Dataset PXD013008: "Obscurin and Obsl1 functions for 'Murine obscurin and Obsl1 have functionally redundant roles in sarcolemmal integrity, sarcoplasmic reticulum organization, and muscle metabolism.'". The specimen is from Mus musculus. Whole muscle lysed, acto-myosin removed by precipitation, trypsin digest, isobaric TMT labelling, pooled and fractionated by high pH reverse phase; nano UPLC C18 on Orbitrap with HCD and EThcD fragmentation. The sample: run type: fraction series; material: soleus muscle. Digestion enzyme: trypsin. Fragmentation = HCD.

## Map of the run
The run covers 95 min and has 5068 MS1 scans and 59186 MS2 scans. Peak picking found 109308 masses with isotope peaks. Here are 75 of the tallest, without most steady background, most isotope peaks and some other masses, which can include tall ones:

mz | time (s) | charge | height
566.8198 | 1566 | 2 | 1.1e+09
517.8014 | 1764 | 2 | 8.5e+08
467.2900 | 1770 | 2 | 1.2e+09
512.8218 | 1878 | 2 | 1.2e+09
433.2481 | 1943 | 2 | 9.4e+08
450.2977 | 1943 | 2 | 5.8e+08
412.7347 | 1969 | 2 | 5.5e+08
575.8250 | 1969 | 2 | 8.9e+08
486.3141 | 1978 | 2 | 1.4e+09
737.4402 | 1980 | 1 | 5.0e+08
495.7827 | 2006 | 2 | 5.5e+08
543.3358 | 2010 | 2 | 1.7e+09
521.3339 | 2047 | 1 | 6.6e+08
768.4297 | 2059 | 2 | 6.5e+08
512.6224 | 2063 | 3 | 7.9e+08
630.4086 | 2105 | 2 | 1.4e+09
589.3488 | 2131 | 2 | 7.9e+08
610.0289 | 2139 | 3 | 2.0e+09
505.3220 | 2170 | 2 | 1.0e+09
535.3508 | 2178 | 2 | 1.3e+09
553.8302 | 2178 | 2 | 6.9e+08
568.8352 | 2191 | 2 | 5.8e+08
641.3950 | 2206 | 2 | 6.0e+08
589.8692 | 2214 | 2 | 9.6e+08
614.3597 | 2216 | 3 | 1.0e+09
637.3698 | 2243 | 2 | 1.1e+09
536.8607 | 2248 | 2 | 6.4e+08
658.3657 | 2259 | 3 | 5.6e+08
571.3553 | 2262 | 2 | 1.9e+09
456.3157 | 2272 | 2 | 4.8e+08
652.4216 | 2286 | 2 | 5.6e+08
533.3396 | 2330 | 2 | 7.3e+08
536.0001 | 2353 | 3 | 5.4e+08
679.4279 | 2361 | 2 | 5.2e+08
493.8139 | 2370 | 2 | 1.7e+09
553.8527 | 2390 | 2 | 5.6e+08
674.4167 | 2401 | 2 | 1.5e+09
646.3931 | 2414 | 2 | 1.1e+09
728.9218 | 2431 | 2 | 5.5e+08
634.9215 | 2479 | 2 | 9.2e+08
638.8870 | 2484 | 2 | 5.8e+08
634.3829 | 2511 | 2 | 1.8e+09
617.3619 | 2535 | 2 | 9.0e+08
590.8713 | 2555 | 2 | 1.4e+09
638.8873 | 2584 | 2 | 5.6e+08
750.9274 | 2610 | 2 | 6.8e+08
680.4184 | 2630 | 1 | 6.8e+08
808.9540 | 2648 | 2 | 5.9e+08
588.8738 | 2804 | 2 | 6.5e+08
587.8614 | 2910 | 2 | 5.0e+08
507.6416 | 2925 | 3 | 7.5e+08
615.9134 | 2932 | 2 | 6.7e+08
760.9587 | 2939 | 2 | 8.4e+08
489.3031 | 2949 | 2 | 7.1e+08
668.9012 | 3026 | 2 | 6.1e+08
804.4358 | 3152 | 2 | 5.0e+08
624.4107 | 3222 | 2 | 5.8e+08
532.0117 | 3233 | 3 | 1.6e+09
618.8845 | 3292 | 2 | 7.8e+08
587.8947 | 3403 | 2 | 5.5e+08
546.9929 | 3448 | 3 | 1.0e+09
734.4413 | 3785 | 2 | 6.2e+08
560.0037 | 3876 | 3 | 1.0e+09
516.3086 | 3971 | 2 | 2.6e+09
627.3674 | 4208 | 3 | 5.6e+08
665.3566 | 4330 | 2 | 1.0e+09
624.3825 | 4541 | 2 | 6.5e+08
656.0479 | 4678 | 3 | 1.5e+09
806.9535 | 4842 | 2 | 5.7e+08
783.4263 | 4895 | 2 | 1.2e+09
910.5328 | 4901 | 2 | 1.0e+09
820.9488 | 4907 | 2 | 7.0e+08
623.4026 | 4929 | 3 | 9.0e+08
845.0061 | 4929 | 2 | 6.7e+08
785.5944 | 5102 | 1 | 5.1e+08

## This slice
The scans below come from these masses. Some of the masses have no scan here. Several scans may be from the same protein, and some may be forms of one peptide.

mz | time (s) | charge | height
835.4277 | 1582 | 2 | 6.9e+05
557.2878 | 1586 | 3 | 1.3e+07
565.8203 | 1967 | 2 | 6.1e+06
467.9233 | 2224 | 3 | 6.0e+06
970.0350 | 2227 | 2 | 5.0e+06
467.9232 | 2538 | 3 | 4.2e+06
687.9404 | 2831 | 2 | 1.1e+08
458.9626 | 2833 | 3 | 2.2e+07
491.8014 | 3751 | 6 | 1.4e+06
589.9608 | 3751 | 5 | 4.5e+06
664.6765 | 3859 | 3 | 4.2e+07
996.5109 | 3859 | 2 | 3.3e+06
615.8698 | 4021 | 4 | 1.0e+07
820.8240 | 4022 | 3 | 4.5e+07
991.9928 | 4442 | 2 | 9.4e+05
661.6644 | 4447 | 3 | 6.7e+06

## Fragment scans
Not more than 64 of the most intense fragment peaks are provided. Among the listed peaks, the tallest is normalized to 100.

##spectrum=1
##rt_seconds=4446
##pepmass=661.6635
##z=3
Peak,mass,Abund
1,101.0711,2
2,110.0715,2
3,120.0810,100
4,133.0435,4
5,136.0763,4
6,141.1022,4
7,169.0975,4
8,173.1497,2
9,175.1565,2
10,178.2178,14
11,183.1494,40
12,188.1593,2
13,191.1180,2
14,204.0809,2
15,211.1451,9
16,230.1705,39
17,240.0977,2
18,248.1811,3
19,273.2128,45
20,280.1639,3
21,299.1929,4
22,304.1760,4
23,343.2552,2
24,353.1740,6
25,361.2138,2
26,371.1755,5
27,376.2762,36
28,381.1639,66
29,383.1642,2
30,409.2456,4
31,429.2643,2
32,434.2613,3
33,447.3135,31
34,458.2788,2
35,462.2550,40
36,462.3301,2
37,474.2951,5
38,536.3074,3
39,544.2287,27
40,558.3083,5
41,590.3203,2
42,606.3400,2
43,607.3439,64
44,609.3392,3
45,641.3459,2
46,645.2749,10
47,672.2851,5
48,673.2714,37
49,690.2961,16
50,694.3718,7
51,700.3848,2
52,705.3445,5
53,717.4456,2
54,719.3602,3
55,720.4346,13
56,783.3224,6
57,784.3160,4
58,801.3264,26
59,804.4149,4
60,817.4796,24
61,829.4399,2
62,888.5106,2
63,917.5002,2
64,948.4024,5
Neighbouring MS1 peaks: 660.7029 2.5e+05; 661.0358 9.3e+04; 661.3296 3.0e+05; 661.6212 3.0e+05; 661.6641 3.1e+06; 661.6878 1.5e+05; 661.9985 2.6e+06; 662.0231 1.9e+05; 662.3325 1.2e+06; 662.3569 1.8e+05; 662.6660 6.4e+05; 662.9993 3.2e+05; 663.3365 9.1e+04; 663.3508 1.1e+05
Suggested sequence: [TMT6plex]-C[Trioxidation]YEQFFAPIC[Carbamidomethyl]AK[TMT6plex]
Confidence: 90%
From: LIM domain-binding protein 3 (Ldb3, Q9JKS4)
Peak annotations:
m/z 120.0810: imm F
m/z 381.1639: b(1)
m/z 607.3439: y(3)
m/z 183.1494: int(PI-CO)
m/z 230.1705: whole tag
m/z 673.2714: b(3)
m/z 376.2762: y(1)
m/z 447.3135: y(2)
m/z 544.2287: b(2)
m/z 801.3264: b(4)
m/z 817.4796: y(5)
m/z 720.4346: y(4)
m/z 645.2749: a(3)
m/z 211.1451: int(PI)
m/z 353.1740: a(1)
m/z 783.3224: b(4)-H2O
m/z 948.4024: b(5)
m/z 371.1755: int(PIC[Carbamidomethyl])
m/z 409.2456: y(5)^2
m/z 133.0435: imm C(cam)
m/z 304.1760: y(3)^2
m/z 169.0975: int(AP)
m/z 136.0763: imm Y
m/z 141.1022: int(AP-CO)
m/z 888.5106: y(6)
m/z 101.0711: imm Q
m/z 590.3203: y(3)-NH3

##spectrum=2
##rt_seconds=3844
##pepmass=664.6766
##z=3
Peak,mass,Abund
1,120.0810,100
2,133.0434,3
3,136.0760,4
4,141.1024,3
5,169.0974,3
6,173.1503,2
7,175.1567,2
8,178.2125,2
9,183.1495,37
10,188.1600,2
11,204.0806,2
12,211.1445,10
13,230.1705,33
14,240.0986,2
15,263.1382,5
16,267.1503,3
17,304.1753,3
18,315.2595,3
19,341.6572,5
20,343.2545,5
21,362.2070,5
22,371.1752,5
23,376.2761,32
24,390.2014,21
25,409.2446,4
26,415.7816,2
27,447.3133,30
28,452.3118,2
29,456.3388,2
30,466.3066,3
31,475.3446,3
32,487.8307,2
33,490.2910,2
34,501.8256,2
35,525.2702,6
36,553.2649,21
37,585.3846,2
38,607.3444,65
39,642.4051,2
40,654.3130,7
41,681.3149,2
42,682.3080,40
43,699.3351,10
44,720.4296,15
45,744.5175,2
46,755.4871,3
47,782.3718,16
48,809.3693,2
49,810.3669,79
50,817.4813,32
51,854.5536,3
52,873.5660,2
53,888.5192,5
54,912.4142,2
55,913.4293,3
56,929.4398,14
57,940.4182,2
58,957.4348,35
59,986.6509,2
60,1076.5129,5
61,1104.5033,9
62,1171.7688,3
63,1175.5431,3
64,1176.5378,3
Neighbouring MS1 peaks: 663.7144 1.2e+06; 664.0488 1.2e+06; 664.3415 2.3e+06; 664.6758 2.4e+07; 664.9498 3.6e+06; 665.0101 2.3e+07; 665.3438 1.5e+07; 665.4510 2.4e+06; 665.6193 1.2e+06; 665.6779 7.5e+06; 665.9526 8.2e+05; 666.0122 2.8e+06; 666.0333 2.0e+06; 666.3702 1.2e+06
Against scan 1, the neutral mass is about 9.04 Da heavier. Recurring here: scan 1's y(1), y(2), y(3), y(3)^2, y(4), y(5), y(5)^2 and y(6). Moved by the same mass: that scan's b(1) to 390.2014, b(2) to 553.2649, b(3) to 682.3080, b(4) to 810.3669, b(5) to 957.4348.
Suggested sequence: [TMT6plex]-C[Carbamidomethyl]YEQFFAPIC[Carbamidomethyl]AK[TMT6plex]
Confidence: 99%
From: LIM domain-binding protein 3 (Ldb3, Q9JKS4)
Peak annotations:
m/z 120.0810: imm F
m/z 810.3669: b(4)
m/z 607.3444: y(3)
m/z 682.3080: b(3)
m/z 183.1495: int(PI-CO)
m/z 957.4348: b(5)
m/z 230.1705: whole tag
m/z 376.2761: y(1)
m/z 817.4813: y(5)
m/z 447.3133: y(2)
m/z 390.2014: b(1)
m/z 553.2649: b(2)
m/z 782.3718: a(4)
m/z 720.4296: y(4)
m/z 929.4398: a(5)
m/z 211.1445: int(PI)
m/z 1104.5033: b(6)
m/z 654.3130: a(3)
m/z 525.2702: a(2)
m/z 362.2070: a(1)
m/z 371.1752: int(PIC[Carbamidomethyl])
m/z 1076.5129: a(6)
m/z 888.5192: y(6)
m/z 409.2446: y(5)^2
m/z 136.0760: imm Y
m/z 1176.5378: b(7) iso1
m/z 133.0434: imm C(cam)
m/z 169.0974: int(AP)
m/z 1175.5431: b(7)
m/z 304.1753: y(3)^2
m/z 141.1024: int(AP-CO)

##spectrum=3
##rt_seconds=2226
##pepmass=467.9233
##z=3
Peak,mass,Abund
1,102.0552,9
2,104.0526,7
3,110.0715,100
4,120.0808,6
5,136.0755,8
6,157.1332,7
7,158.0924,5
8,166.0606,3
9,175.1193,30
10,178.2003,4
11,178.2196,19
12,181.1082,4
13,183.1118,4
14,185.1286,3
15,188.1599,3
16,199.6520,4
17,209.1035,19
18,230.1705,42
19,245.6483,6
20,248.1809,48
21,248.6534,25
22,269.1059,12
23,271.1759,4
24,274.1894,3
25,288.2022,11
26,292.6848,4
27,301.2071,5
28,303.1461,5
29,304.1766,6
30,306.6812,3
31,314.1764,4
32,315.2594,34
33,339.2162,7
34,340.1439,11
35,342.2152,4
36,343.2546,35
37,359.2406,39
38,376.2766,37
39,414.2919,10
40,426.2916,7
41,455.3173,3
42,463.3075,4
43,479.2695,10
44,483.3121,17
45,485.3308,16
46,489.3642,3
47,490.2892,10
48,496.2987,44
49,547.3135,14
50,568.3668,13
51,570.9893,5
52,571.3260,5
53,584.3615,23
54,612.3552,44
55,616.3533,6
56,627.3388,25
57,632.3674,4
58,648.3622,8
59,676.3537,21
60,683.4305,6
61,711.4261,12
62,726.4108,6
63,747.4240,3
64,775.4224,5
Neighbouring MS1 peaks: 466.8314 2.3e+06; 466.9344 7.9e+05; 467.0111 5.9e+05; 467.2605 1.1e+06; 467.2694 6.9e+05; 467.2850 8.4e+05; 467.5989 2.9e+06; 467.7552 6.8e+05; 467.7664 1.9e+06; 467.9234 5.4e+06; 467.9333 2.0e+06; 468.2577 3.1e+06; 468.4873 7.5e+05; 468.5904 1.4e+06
Suggested sequence: [TMT6plex]-IM[Oxidation]GEVMHALR
Confidence: 99%
From: LIM domain-binding protein 3 (Ldb3, Q9JKS4)
Peak annotations:
m/z 110.0715: imm H
m/z 496.2987: y(4)
m/z 612.3552: b(4)-CH4SO
m/z 230.1705: whole tag
m/z 359.2406: y(3)
m/z 343.2546: b(1)
m/z 315.2594: a(1)
m/z 175.1193: y(1)
m/z 627.3388: y(5)
m/z 248.6534: y(4)^2
m/z 676.3537: b(4)
m/z 209.1035: int(HA)
m/z 483.3121: b(3)-CH4SO
m/z 547.3135: b(3)
m/z 269.1059: int(MH)
m/z 711.4261: b(5)-CH4SO
m/z 288.2022: y(2)
m/z 340.1439: int(MHA)
m/z 479.2695: y(4)-NH3
m/z 490.2892: b(2)
m/z 102.0552: imm E
m/z 648.3622: a(4)
m/z 157.1332: int(AL-CO)
m/z 426.2916: b(2)-CH4SO
m/z 104.0526: imm M
m/z 726.4108: y(6)
m/z 775.4224: b(5)
m/z 158.0924: y(1)-NH3
m/z 314.1764: y(5)^2
m/z 181.1082: int(HA-CO)
m/z 342.2152: y(3)-NH3
m/z 271.1759: y(2)-NH3
m/z 747.4240: a(5)
m/z 185.1286: int(AL)

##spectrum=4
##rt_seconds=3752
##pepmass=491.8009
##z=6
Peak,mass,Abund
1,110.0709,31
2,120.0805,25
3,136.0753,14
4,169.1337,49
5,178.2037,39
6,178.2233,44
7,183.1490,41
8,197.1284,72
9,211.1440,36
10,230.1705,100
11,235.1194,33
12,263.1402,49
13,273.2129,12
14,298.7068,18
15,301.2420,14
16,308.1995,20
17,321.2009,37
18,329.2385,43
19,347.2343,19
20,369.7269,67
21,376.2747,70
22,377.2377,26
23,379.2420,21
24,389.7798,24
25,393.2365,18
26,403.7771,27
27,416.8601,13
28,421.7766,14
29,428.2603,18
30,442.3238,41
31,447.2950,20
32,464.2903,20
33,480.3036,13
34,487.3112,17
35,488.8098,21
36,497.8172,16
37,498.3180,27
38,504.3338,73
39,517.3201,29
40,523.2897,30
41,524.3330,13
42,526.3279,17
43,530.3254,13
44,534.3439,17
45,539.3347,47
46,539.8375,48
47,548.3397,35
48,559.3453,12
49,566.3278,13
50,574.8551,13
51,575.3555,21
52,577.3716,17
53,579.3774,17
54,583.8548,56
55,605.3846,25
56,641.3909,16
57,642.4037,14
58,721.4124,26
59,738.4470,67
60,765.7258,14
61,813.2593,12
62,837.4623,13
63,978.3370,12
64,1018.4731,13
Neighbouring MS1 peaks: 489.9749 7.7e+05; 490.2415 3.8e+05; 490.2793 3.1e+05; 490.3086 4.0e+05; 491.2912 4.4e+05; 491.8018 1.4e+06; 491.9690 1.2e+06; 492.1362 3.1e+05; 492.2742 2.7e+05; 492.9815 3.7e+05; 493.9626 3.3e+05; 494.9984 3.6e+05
Suggested sequence: [TMT6plex]-RPIPISTTAPPIQSPLPVIPHQK[TMT6plex]
Confidence: 99%
From: LIM domain-binding protein 3 (Ldb3, Q9JKS4)
Peak annotations:
m/z 230.1705: whole tag
m/z 504.3338: y(2)
m/z 376.2747: y(1)
m/z 738.4470: y(4)
m/z 369.7269: y(4)^2
m/z 583.8548: b(9)^2
m/z 539.8375: b(8)-H2O^2 iso1
m/z 539.3347: b(8)-H2O^2
m/z 321.2009: y(3)^2
m/z 548.3397: b(8)^2
m/z 110.0709: imm H
m/z 523.2897: int(PPIQS)
m/z 403.7771: b(5)^2
m/z 721.4124: y(4)-NH3
m/z 488.8098: b(7)-H2O^2
m/z 447.2950: b(6)^2
m/z 308.1995: int(PIP)
m/z 347.2343: b(4)^2
m/z 298.7068: b(3)^2
m/z 579.3774: b(3)-NH3
m/z 487.3112: y(2)-NH3
m/z 641.3909: y(3)
m/z 497.8172: b(7)^2
m/z 524.3330: y(7)^2
m/z 574.8551: b(9)-H2O^2

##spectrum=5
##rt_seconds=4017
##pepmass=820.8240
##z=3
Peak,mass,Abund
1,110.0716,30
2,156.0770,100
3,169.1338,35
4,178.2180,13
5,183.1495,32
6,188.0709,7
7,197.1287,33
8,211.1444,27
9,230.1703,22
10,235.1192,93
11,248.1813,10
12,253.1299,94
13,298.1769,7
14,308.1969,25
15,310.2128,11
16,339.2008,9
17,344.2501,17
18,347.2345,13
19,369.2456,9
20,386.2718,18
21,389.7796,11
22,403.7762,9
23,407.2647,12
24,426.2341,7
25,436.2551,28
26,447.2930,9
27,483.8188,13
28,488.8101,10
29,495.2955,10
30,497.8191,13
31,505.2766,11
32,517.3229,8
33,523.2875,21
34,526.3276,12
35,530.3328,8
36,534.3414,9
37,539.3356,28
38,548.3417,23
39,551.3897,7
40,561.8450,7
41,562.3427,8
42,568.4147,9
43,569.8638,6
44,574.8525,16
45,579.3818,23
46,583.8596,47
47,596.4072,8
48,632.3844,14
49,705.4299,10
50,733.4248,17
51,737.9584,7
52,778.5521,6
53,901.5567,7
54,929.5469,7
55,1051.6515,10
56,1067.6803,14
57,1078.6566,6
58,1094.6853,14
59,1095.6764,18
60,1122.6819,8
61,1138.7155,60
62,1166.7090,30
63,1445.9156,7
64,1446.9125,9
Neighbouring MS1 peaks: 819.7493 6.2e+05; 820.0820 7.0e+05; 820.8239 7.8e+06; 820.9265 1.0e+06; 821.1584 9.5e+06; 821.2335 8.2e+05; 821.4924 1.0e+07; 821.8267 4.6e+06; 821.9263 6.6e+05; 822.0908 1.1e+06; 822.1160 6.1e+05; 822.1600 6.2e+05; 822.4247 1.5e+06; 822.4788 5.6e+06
Relative to scan 4, the neutral mass is about 485.31 Da lighter. Shared peaks include scan 4's b(4)^2, b(5)^2, b(6)^2, b(7)^2, b(8)^2 and b(9)^2. Moved by the same mass: scan 4's y(3) to 156.0770 (y(1) here), y(4) to 253.1299 (y(2) here).
Suggested sequence: [TMT6plex]-RPIPISTTAPPIQSPLPVIPH
Confidence: 99%
From: LIM domain-binding protein 3 (Ldb3, Q9JKS4)
Peak annotations:
m/z 156.0770: y(1)
m/z 253.1299: y(2)
m/z 235.1192: y(2)-H2O
m/z 1138.7155: a(9)
m/z 583.8596: b(9)^2
m/z 169.1338: int(PV-CO)
m/z 197.1287: int(PV)
m/z 183.1495: int(PI-CO)
m/z 110.0716: imm H
m/z 1166.7090: b(9)
m/z 539.3356: b(8)-H2O^2
m/z 436.2551: int(PPIQ)
m/z 211.1444: int(PI)
m/z 308.1969: int(PIP)
m/z 579.3818: b(3)-NH3
m/z 548.3417: b(8)^2
m/z 230.1703: whole tag
m/z 523.2875: int(PPIQS)
m/z 386.2718: b(1)
m/z 1095.6764: b(8)
m/z 574.8525: b(9)-H2O^2
m/z 632.3844: b(10)^2
m/z 1067.6803: a(8)
m/z 497.8191: b(7)^2
m/z 347.2345: b(4)^2
m/z 407.2647: int(PLPV)
m/z 310.2128: int(LPV)
m/z 488.8101: b(7)-H2O^2
m/z 568.4147: a(3)
m/z 403.7762: b(5)^2
m/z 339.2008: int(PIQ)
m/z 447.2930: b(6)^2
m/z 596.4072: b(3)
m/z 298.1769: int(PIS)
m/z 426.2341: int(PIQS)
m/z 1078.6566: b(8)-NH3

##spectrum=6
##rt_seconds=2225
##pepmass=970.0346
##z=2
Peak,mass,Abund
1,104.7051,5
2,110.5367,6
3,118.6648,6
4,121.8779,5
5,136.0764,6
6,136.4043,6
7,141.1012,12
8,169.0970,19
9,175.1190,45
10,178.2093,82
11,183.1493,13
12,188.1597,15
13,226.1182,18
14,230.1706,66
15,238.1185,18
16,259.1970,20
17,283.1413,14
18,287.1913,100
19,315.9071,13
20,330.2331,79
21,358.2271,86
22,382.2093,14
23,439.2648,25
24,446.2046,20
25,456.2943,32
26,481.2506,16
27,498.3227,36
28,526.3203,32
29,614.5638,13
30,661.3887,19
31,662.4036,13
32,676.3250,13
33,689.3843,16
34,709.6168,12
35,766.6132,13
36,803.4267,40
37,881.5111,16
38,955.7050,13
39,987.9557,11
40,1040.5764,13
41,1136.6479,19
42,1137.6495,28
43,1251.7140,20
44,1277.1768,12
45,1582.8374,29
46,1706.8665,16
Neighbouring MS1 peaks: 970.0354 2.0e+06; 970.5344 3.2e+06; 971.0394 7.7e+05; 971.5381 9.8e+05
Suggested sequence: [TMT6plex]-GAPAYNPTGPQVTPLAR
Confidence: 99%
From: LIM domain-binding protein 3 (Ldb3, Q9JKS4)
Peak annotations:
m/z 287.1913: b(1)
m/z 358.2271: b(2)
m/z 330.2331: a(2)
m/z 230.1706: whole tag
m/z 175.1190: y(1)
m/z 803.4267: b(6)
m/z 498.3227: a(4)
m/z 526.3203: b(4)
m/z 456.2943: y(4)
m/z 439.2648: y(4)-NH3
m/z 446.2046: int(PAYN)
m/z 259.1970: a(1)
m/z 661.3887: a(5)
m/z 169.0970: int(AP)
m/z 1136.6479: y(11)
m/z 226.1182: int(PQ)
m/z 881.5111: y(8)
m/z 689.3843: b(5)
m/z 283.1413: int(GPQ)
m/z 382.2093: int(GPQV)
m/z 141.1012: int(AP-CO)
m/z 136.0764: imm Y

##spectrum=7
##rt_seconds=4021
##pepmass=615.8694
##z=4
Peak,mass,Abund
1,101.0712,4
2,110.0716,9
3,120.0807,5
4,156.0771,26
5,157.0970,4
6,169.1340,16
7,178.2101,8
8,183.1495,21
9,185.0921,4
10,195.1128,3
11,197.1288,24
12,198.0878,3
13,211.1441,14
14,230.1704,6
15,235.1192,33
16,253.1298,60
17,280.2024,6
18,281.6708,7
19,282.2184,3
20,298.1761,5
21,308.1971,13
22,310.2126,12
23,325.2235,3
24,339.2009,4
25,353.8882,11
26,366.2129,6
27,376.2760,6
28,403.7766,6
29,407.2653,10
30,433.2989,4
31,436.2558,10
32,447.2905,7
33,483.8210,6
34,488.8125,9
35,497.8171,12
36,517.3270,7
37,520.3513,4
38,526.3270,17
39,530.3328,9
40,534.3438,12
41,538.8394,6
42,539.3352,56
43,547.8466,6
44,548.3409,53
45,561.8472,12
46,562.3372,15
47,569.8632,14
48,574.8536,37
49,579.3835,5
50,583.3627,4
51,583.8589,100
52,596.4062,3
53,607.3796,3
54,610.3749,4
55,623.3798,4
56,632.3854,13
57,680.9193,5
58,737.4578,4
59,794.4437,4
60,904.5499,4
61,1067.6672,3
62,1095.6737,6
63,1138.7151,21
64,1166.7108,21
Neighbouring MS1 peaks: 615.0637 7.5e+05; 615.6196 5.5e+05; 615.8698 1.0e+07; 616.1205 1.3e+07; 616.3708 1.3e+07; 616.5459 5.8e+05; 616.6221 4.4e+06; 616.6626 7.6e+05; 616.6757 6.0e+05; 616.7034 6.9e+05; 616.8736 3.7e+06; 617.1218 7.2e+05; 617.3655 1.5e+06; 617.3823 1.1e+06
The same neutral mass as scan 5, in a different charge state and at about the same time. Shared peaks include scan 5's b(7)^2, b(8), b(8)^2, b(9), b(9)^2, b(10)^2, y(1) and y(2).
Suggested sequence: [TMT6plex]-RPIPISTTAPPIQSPLPVIPH
Confidence: 99%
From: LIM domain-binding protein 3 (Ldb3, Q9JKS4)
Peak annotations:
m/z 583.8589: b(9)^2
m/z 253.1298: y(2)
m/z 539.3352: b(8)-H2O^2
m/z 548.3409: b(8)^2
m/z 574.8536: b(9)-H2O^2
m/z 235.1192: y(2)-H2O
m/z 156.0771: y(1)
m/z 197.1288: int(PV)
m/z 183.1495: int(PI-CO)
m/z 1138.7151: a(9)
m/z 1166.7108: b(9)
m/z 169.1340: int(PV-CO)
m/z 562.3372: y(5)
m/z 211.1441: int(PI)
m/z 308.1971: int(PIP)
m/z 632.3854: b(10)^2
m/z 310.2126: int(LPV)
m/z 497.8171: b(7)^2
m/z 436.2558: int(PPIQ)
m/z 407.2653: int(PLPV)
m/z 110.0716: imm H
m/z 488.8125: b(7)-H2O^2
m/z 281.6708: y(5)^2
m/z 447.2905: b(6)^2
m/z 230.1704: whole tag
m/z 366.2129: y(3)
m/z 1095.6737: b(8)
m/z 403.7766: b(5)^2
m/z 579.3835: b(3)-NH3
m/z 298.1761: int(PIS)
m/z 339.2009: int(PIQ)
m/z 623.3798: b(10)-H2O^2
m/z 520.3513: int(PLPVI)
m/z 185.0921: int(SP)
m/z 101.0712: imm Q
m/z 737.4578: b(12)^2
m/z 157.0970: int(SP-CO)
m/z 195.1128: int(PP)
m/z 596.4062: b(3)

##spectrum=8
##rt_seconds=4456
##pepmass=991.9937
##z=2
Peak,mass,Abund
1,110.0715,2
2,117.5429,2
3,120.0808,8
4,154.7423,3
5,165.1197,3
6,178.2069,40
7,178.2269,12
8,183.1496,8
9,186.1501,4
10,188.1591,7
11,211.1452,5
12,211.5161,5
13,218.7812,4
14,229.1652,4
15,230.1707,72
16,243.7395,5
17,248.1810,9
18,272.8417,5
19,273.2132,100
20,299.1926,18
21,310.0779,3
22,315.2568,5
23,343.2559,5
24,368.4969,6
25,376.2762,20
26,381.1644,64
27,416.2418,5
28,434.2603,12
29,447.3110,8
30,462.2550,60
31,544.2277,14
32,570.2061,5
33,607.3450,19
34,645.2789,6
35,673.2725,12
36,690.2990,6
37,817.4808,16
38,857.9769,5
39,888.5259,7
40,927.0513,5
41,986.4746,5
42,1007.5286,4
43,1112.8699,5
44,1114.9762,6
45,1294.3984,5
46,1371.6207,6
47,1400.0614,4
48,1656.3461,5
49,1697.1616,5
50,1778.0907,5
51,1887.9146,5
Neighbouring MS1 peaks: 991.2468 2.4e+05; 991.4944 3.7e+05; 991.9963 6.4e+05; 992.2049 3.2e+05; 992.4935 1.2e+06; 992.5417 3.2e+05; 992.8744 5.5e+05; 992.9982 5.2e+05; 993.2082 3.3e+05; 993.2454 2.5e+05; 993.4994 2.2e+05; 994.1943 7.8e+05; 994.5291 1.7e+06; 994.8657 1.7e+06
Same neutral mass as scan 1, in a different charge state and at about the same time. Recurring here: scan 1's b(1), b(2), b(3), y(1), y(2), y(3), y(5) and y(6).
Suggested sequence: [TMT6plex]-C[Trioxidation]YEQFFAPIC[Carbamidomethyl]AK[TMT6plex]
Confidence: 90%
From: LIM domain-binding protein 3 (Ldb3, Q9JKS4)
Peak annotations:
m/z 230.1707: whole tag
m/z 381.1644: b(1)
m/z 376.2762: y(1)
m/z 607.3450: y(3)
m/z 817.4808: y(5)
m/z 544.2277: b(2)
m/z 673.2725: b(3)
m/z 120.0808: imm F
m/z 447.3110: y(2)
m/z 888.5259: y(6)
m/z 645.2789: a(3)

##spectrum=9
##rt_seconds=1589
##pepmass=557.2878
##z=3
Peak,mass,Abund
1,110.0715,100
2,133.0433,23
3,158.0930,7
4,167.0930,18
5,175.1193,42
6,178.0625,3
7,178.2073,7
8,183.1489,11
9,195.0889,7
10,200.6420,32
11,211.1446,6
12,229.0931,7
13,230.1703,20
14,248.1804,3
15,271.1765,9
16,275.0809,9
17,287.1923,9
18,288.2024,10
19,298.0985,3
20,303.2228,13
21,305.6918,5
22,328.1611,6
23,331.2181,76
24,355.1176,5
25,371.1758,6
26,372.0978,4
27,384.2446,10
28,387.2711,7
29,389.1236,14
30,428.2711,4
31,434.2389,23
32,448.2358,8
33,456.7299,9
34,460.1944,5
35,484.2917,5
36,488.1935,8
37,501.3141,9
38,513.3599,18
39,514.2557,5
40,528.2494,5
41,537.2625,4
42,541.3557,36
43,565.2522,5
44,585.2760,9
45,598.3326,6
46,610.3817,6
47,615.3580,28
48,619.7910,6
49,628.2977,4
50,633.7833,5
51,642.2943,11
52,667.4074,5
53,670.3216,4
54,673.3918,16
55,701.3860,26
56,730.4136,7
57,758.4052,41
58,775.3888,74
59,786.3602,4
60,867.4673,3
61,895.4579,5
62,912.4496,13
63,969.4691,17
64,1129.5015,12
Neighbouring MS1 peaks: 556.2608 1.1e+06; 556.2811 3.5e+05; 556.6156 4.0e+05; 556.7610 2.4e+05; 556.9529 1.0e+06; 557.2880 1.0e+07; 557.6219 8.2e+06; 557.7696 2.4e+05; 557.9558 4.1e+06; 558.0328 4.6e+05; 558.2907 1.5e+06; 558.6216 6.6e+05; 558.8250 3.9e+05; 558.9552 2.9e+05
Suggested sequence: [TMT6plex]-TPLC[Carbamidomethyl]GHC[Carbamidomethyl]NNVIR
Confidence: 99%
From: LIM domain-binding protein 3 (Ldb3, Q9JKS4)
Peak annotations:
m/z 110.0715: imm H
m/z 331.2181: b(1)
m/z 775.3888: y(6)
m/z 175.1193: y(1)
m/z 758.4052: b(5)
m/z 541.3557: b(3)
m/z 615.3580: y(5)
m/z 701.3860: b(4)
m/z 133.0433: imm C(cam)
m/z 230.1703: whole tag
m/z 513.3599: a(3)
m/z 167.0930: int(GH-CO)
m/z 969.4691: y(8)
m/z 673.3918: a(4)
m/z 389.1236: int(C[Carbamidomethyl]NN)
m/z 303.2228: a(1)
m/z 912.4496: y(7)
m/z 1129.5015: y(9)
m/z 642.2943: b(9)^2
m/z 183.1489: int(PL-CO)
m/z 288.2024: y(2)
m/z 501.3141: y(4)
m/z 271.1765: y(2)-NH3
m/z 585.2760: b(8)^2
m/z 456.7299: y(7)^2
m/z 275.0809: int(C[Carbamidomethyl]N)
m/z 488.1935: int(C[Carbamidomethyl]NNV)
m/z 448.2358: b(6)^2
m/z 387.2711: y(3)
m/z 730.4136: a(5)
m/z 158.0930: y(1)-NH3
m/z 195.0889: int(GH)
m/z 229.0931: int(NN)
m/z 211.1446: int(PL)
m/z 598.3326: y(5)-NH3
m/z 328.1611: int(NNV)
m/z 371.1758: int(PLC[Carbamidomethyl])
m/z 528.2494: b(7)^2
m/z 355.1176: int(C[Carbamidomethyl]GH)
m/z 565.2522: y(9)^2
m/z 895.4579: b(6)
m/z 484.2917: y(4)-NH3
m/z 633.7833: b(9)-NH3^2
m/z 670.3216: y(11)^2
m/z 428.2711: b(2)
m/z 298.0985: int(HC[Carbamidomethyl])
m/z 867.4673: a(6)

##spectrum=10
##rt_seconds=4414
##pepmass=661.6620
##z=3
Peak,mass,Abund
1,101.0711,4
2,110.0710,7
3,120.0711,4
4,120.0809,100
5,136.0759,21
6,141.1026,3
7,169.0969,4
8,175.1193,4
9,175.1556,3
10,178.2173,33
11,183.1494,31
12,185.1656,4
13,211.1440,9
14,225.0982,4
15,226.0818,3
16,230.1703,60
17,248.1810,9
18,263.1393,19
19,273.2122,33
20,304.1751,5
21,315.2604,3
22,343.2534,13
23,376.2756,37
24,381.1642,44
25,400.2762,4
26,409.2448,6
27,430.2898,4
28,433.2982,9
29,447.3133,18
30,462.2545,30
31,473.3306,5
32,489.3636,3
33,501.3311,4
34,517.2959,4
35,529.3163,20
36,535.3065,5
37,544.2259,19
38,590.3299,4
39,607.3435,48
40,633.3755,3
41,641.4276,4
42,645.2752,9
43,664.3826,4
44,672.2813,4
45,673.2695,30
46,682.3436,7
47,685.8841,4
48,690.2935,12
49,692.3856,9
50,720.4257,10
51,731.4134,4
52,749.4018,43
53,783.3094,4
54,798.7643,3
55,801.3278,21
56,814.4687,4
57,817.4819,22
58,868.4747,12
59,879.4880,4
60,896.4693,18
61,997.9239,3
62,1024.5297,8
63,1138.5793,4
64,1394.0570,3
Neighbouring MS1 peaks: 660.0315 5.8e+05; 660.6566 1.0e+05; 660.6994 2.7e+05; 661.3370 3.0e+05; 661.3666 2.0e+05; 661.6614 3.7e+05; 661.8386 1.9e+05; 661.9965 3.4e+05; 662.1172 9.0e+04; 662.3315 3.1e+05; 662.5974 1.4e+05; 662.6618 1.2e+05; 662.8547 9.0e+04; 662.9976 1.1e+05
The same precursor as scan 1. The peaks in common include scan 1's b(4), y(1), y(2), y(3), y(3)^2, y(4), y(5) and y(5)^2.
Suggested sequence: [TMT6plex]-C[Trioxidation]YEQFFAPIC[Carbamidomethyl]AK[TMT6plex]
Confidence: 90%
From: LIM domain-binding protein 3 (Ldb3, Q9JKS4)
Peak annotations:
m/z 120.0809: imm F
m/z 230.1703: whole tag
m/z 607.3435: y(3)
m/z 381.1642: b(1)
m/z 376.2756: y(1)
m/z 183.1494: int(PI-CO)
m/z 673.2695: b(3)
m/z 817.4819: y(5)
m/z 801.3278: b(4)
m/z 136.0759: imm Y
m/z 544.2259: b(2)
m/z 447.3133: y(2)
m/z 720.4257: y(4)
m/z 211.1440: int(PI)
m/z 645.2752: a(3)
m/z 409.2448: y(5)^2
m/z 304.1751: y(3)^2
m/z 169.0969: int(AP)
m/z 101.0711: imm Q
m/z 430.2898: y(2)-NH3
m/z 141.1026: int(AP-CO)

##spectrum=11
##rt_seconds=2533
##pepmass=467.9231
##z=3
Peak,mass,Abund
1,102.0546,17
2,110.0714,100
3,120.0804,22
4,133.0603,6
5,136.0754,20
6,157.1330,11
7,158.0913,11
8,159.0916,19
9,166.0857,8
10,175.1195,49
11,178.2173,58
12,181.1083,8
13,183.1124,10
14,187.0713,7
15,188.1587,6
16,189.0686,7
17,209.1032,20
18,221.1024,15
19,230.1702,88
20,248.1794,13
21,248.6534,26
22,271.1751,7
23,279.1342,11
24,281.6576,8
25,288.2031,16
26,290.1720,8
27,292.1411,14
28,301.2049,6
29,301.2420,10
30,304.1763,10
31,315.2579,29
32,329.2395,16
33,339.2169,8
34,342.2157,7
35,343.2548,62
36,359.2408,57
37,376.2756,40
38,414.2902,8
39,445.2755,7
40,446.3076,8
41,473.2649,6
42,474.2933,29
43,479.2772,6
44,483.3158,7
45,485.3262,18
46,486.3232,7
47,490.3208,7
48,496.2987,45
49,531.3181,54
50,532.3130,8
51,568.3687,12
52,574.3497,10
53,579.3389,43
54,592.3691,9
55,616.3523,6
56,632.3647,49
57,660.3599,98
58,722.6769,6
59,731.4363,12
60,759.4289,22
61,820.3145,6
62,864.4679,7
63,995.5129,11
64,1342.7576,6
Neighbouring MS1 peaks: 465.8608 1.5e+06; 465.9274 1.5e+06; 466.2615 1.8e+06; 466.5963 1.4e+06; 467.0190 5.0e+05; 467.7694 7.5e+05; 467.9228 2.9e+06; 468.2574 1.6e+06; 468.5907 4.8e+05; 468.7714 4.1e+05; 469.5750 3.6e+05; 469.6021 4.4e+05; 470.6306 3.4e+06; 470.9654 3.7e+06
Same precursor as scan 3, but 5 min later. A modification may sit on another residue here, which would move the fragments between the two sites. Shared peaks include scan 3's b(1), y(1), y(2), y(3), y(4) and y(4)^2.
Suggested sequence: [TMT6plex]-IMGEVM[Oxidation]HALR
Confidence: 99%
From: LIM domain-binding protein 3 (Ldb3, Q9JKS4)
Peak annotations:
m/z 110.0714: imm H
m/z 660.3599: b(4)
m/z 230.1702: whole tag
m/z 343.2548: b(1)
m/z 359.2408: y(3)
m/z 531.3181: b(3)
m/z 632.3647: a(4)
m/z 175.1195: y(1)
m/z 496.2987: y(4)
m/z 579.3389: y(5)-CH4SO
m/z 474.2933: b(2)
m/z 315.2579: a(1)
m/z 248.6534: y(4)^2
m/z 759.4289: b(5)
m/z 209.1032: int(HA)
m/z 102.0546: imm E
m/z 288.2031: y(2)
m/z 731.4363: a(5)
m/z 995.5129: y(9)-CH4SO
m/z 158.0913: y(1)-NH3
m/z 181.1083: int(HA-CO)
m/z 864.4679: y(8)-CH4SO
m/z 187.0713: int(GE)
m/z 342.2157: y(3)-NH3
m/z 271.1751: y(2)-NH3
m/z 189.0686: int(MG)
m/z 479.2772: y(4)-NH3

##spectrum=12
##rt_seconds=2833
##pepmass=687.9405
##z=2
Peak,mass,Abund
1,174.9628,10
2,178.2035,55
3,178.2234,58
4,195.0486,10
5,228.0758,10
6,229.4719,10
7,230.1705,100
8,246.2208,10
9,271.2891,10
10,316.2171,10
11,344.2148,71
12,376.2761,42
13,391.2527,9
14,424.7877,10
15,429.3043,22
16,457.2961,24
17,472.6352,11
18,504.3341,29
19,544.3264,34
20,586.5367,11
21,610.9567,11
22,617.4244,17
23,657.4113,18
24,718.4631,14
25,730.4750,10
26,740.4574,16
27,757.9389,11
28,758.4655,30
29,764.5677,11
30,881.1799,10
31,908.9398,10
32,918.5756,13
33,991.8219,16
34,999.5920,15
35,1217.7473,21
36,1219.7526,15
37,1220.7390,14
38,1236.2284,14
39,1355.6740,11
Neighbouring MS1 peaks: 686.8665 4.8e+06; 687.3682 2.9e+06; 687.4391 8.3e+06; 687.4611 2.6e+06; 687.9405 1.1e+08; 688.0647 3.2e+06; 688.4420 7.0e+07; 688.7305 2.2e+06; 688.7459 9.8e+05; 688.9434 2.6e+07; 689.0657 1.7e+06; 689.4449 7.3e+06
Suggested sequence: [TMT6plex]-NLSLTLQK[TMT6plex]
Confidence: 99%
From: LIM domain-binding protein 3 (Ldb3, Q9JKS4)
Peak annotations:
m/z 230.1705: whole tag
m/z 344.2148: b(1)
m/z 376.2761: y(1)
m/z 544.3264: b(3)
m/z 758.4655: b(5)
m/z 504.3341: y(2)
m/z 457.2961: b(2)
m/z 429.3043: a(2)
m/z 657.4113: b(4)
m/z 617.4244: y(3)
m/z 740.4574: b(5)-H2O
m/z 999.5920: b(7)
m/z 718.4631: y(4)
m/z 918.5756: y(6)
m/z 316.2171: a(1)

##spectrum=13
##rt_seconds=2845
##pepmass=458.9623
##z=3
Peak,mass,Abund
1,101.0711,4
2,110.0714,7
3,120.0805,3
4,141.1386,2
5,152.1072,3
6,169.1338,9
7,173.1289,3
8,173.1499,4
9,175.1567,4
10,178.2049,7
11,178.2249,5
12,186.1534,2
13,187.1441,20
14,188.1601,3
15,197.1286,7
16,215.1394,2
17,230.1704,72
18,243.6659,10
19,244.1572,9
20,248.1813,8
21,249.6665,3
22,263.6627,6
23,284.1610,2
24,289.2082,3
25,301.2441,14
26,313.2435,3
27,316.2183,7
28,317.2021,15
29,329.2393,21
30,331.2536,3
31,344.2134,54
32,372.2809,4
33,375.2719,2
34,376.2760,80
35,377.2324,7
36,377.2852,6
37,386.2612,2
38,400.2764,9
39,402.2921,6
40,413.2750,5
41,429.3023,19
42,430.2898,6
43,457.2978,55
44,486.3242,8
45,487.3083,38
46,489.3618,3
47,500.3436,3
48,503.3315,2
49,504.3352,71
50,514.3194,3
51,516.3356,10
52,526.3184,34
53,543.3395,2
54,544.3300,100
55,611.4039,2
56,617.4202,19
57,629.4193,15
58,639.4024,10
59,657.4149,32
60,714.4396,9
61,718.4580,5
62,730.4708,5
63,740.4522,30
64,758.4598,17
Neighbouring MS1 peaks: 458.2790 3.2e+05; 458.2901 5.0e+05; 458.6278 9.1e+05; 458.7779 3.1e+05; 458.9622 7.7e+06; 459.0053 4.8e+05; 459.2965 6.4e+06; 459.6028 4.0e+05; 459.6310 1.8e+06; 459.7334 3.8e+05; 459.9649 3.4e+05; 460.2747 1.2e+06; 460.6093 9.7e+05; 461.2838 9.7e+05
Same neutral mass as scan 12, in a different charge state and at about the same time. The peaks in common include scan 12's b(1), b(2), b(3), b(4), b(5), y(1), y(2) and y(3).
Suggested sequence: [TMT6plex]-NLSLTLQK[TMT6plex]
Confidence: 99%
From: LIM domain-binding protein 3 (Ldb3, Q9JKS4)
Peak annotations:
m/z 544.3300: b(3)
m/z 376.2760: y(1)
m/z 230.1704: whole tag
m/z 504.3352: y(2)
m/z 457.2978: b(2)
m/z 344.2134: b(1)
m/z 487.3083: y(2)-NH3
m/z 526.3184: b(3)-H2O
m/z 657.4149: b(4)
m/z 740.4522: b(5)-H2O
m/z 187.1441: int(LT-CO)
m/z 429.3023: a(2)
m/z 617.4202: y(3)
m/z 758.4598: b(5)
m/z 629.4193: a(4)
m/z 516.3356: y(7)^2
m/z 639.4024: b(4)-H2O
m/z 244.1572: y(2)-NH3^2
m/z 486.3242: y(2)-H2O
m/z 316.2183: a(1)
m/z 197.1286: int(LT-H2O)
m/z 730.4708: a(5)
m/z 101.0711: imm Q
m/z 215.1394: int(LT)

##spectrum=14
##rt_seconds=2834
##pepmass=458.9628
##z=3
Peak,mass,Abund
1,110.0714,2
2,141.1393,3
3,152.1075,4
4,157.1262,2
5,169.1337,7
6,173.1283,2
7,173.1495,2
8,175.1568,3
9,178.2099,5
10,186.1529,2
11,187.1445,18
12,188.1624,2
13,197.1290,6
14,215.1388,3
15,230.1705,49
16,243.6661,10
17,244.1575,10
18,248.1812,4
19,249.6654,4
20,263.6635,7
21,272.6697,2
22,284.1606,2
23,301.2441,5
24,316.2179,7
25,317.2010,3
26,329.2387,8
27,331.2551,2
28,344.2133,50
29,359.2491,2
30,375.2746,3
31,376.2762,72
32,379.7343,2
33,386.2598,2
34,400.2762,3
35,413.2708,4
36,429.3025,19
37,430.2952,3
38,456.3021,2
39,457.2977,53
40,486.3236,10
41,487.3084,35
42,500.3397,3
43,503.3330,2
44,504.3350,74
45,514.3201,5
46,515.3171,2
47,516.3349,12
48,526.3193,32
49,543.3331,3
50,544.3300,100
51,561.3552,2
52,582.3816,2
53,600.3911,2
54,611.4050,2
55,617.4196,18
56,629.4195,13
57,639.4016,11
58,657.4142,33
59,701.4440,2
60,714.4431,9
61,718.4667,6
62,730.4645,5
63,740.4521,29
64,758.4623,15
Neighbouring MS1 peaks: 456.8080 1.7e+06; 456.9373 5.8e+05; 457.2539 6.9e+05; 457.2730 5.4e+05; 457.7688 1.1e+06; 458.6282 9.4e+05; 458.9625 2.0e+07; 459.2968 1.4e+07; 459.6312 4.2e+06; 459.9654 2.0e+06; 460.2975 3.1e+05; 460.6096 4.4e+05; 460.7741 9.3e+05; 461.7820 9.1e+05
The same neutral mass as scan 12, in a different charge state and at about the same time. Shared peaks include that scan's b(2), b(3), b(4), b(5), y(1), y(2), y(3) and y(4).
Suggested sequence: [TMT6plex]-NLSLTLQK[TMT6plex]
Confidence: 99%
From: LIM domain-binding protein 3 (Ldb3, Q9JKS4)
Peak annotations:
m/z 544.3300: b(3)
m/z 504.3350: y(2)
m/z 376.2762: y(1)
m/z 457.2977: b(2)
m/z 344.2133: b(1)
m/z 230.1705: whole tag
m/z 487.3084: y(2)-NH3
m/z 657.4142: b(4)
m/z 526.3193: b(3)-H2O
m/z 740.4521: b(5)-H2O
m/z 429.3025: a(2)
m/z 187.1445: int(LT-CO)
m/z 617.4196: y(3)
m/z 758.4623: b(5)
m/z 629.4195: a(4)
m/z 516.3349: y(7)^2
m/z 639.4016: b(4)-H2O
m/z 244.1575: y(2)-NH3^2
m/z 486.3236: y(2)-H2O
m/z 316.2179: a(1)
m/z 718.4667: y(4)
m/z 197.1290: int(LT-H2O)
m/z 730.4645: a(5)
m/z 215.1388: int(LT)
m/z 359.2491: y(1)-NH3
m/z 701.4440: y(4)-NH3
m/z 600.3911: y(3)-NH3

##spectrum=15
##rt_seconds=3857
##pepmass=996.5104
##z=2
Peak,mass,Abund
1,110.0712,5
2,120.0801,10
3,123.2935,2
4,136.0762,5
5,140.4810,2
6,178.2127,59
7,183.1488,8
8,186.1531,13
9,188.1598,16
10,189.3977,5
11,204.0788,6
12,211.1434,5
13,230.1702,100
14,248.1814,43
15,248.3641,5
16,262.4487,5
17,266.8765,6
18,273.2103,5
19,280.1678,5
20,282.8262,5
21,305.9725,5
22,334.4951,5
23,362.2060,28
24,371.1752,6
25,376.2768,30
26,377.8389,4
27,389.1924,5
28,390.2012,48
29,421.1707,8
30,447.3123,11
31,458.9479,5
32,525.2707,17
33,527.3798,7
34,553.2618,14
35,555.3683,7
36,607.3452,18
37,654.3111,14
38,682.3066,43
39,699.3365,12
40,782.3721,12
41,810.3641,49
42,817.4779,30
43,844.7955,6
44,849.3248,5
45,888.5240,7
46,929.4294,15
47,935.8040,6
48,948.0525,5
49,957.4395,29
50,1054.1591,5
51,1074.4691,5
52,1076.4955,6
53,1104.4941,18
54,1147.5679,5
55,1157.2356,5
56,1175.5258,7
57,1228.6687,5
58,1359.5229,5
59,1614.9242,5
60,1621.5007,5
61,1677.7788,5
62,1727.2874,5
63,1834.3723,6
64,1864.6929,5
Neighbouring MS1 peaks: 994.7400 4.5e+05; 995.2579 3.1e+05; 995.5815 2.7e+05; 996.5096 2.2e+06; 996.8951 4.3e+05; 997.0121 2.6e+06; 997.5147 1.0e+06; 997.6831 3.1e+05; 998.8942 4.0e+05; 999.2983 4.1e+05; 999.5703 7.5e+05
Same neutral mass as scan 2, at another charge and at about the same time. Recurring here: scan 2's b(5), b(6), b(7), y(1), y(2), y(3), y(5) and y(6).
Suggested sequence: [TMT6plex]-C[Carbamidomethyl]YEQFFAPIC[Carbamidomethyl]AK[TMT6plex]
Confidence: 99%
From: LIM domain-binding protein 3 (Ldb3, Q9JKS4)
Peak annotations:
m/z 230.1702: whole tag
m/z 810.3641: b(4)
m/z 390.2012: b(1)
m/z 682.3066: b(3)
m/z 817.4779: y(5)
m/z 376.2768: y(1)
m/z 957.4395: b(5)
m/z 362.2060: a(1)
m/z 607.3452: y(3)
m/z 1104.4941: b(6)
m/z 525.2707: a(2)
m/z 553.2618: b(2)
m/z 654.3111: a(3)
m/z 782.3721: a(4)
m/z 447.3123: y(2)
m/z 120.0801: imm F
m/z 183.1488: int(PI-CO)
m/z 421.1707: int(YEQ)
m/z 1175.5258: b(7)
m/z 888.5240: y(6)
m/z 371.1752: int(PIC[Carbamidomethyl])
m/z 136.0762: imm Y
m/z 211.1434: int(PI)

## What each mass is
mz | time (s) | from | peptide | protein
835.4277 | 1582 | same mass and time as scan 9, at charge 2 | [TMT6plex]-TPLC[Carbamidomethyl]GHC[Carbamidomethyl]NNVIR | Ldb3
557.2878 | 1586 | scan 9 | [TMT6plex]-TPLC[Carbamidomethyl]GHC[Carbamidomethyl]NNVIR | Ldb3
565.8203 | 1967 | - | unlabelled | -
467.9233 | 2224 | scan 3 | [TMT6plex]-IM[Oxidation]GEVMHALR | Ldb3
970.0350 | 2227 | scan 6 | [TMT6plex]-GAPAYNPTGPQVTPLAR | Ldb3
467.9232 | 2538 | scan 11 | [TMT6plex]-IMGEVM[Oxidation]HALR | Ldb3
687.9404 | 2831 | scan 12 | [TMT6plex]-NLSLTLQK[TMT6plex] | Ldb3
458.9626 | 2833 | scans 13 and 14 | [TMT6plex]-NLSLTLQK[TMT6plex] | Ldb3
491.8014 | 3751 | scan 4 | [TMT6plex]-RPIPISTTAPPIQSPLPVIPHQK[TMT6plex] | Ldb3
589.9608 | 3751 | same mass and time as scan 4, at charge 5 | [TMT6plex]-RPIPISTTAPPIQSPLPVIPHQK[TMT6plex] | Ldb3
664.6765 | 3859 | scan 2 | [TMT6plex]-C[Carbamidomethyl]YEQFFAPIC[Carbamidomethyl]AK[TMT6plex] | Ldb3
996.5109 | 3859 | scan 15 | [TMT6plex]-C[Carbamidomethyl]YEQFFAPIC[Carbamidomethyl]AK[TMT6plex] | Ldb3
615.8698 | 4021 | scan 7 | [TMT6plex]-RPIPISTTAPPIQSPLPVIPH | Ldb3
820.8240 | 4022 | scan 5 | [TMT6plex]-RPIPISTTAPPIQSPLPVIPH | Ldb3
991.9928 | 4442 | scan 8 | [TMT6plex]-C[Trioxidation]YEQFFAPIC[Carbamidomethyl]AK[TMT6plex] | Ldb3
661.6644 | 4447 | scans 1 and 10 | [TMT6plex]-C[Trioxidation]YEQFFAPIC[Carbamidomethyl]AK[TMT6plex] | Ldb3

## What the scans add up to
- Scans 1, 2, 3, 4, 5, 6, 7, 8, 9, 10, 11, 12, 13, 14 and 15: 7 peptides of LIM domain-binding protein 3 (Ldb3, Q9JKS4). These scans cover residues 75-82, 85-107, 513-529, 544-555, 597-608 and 613-622 of its 723 residues.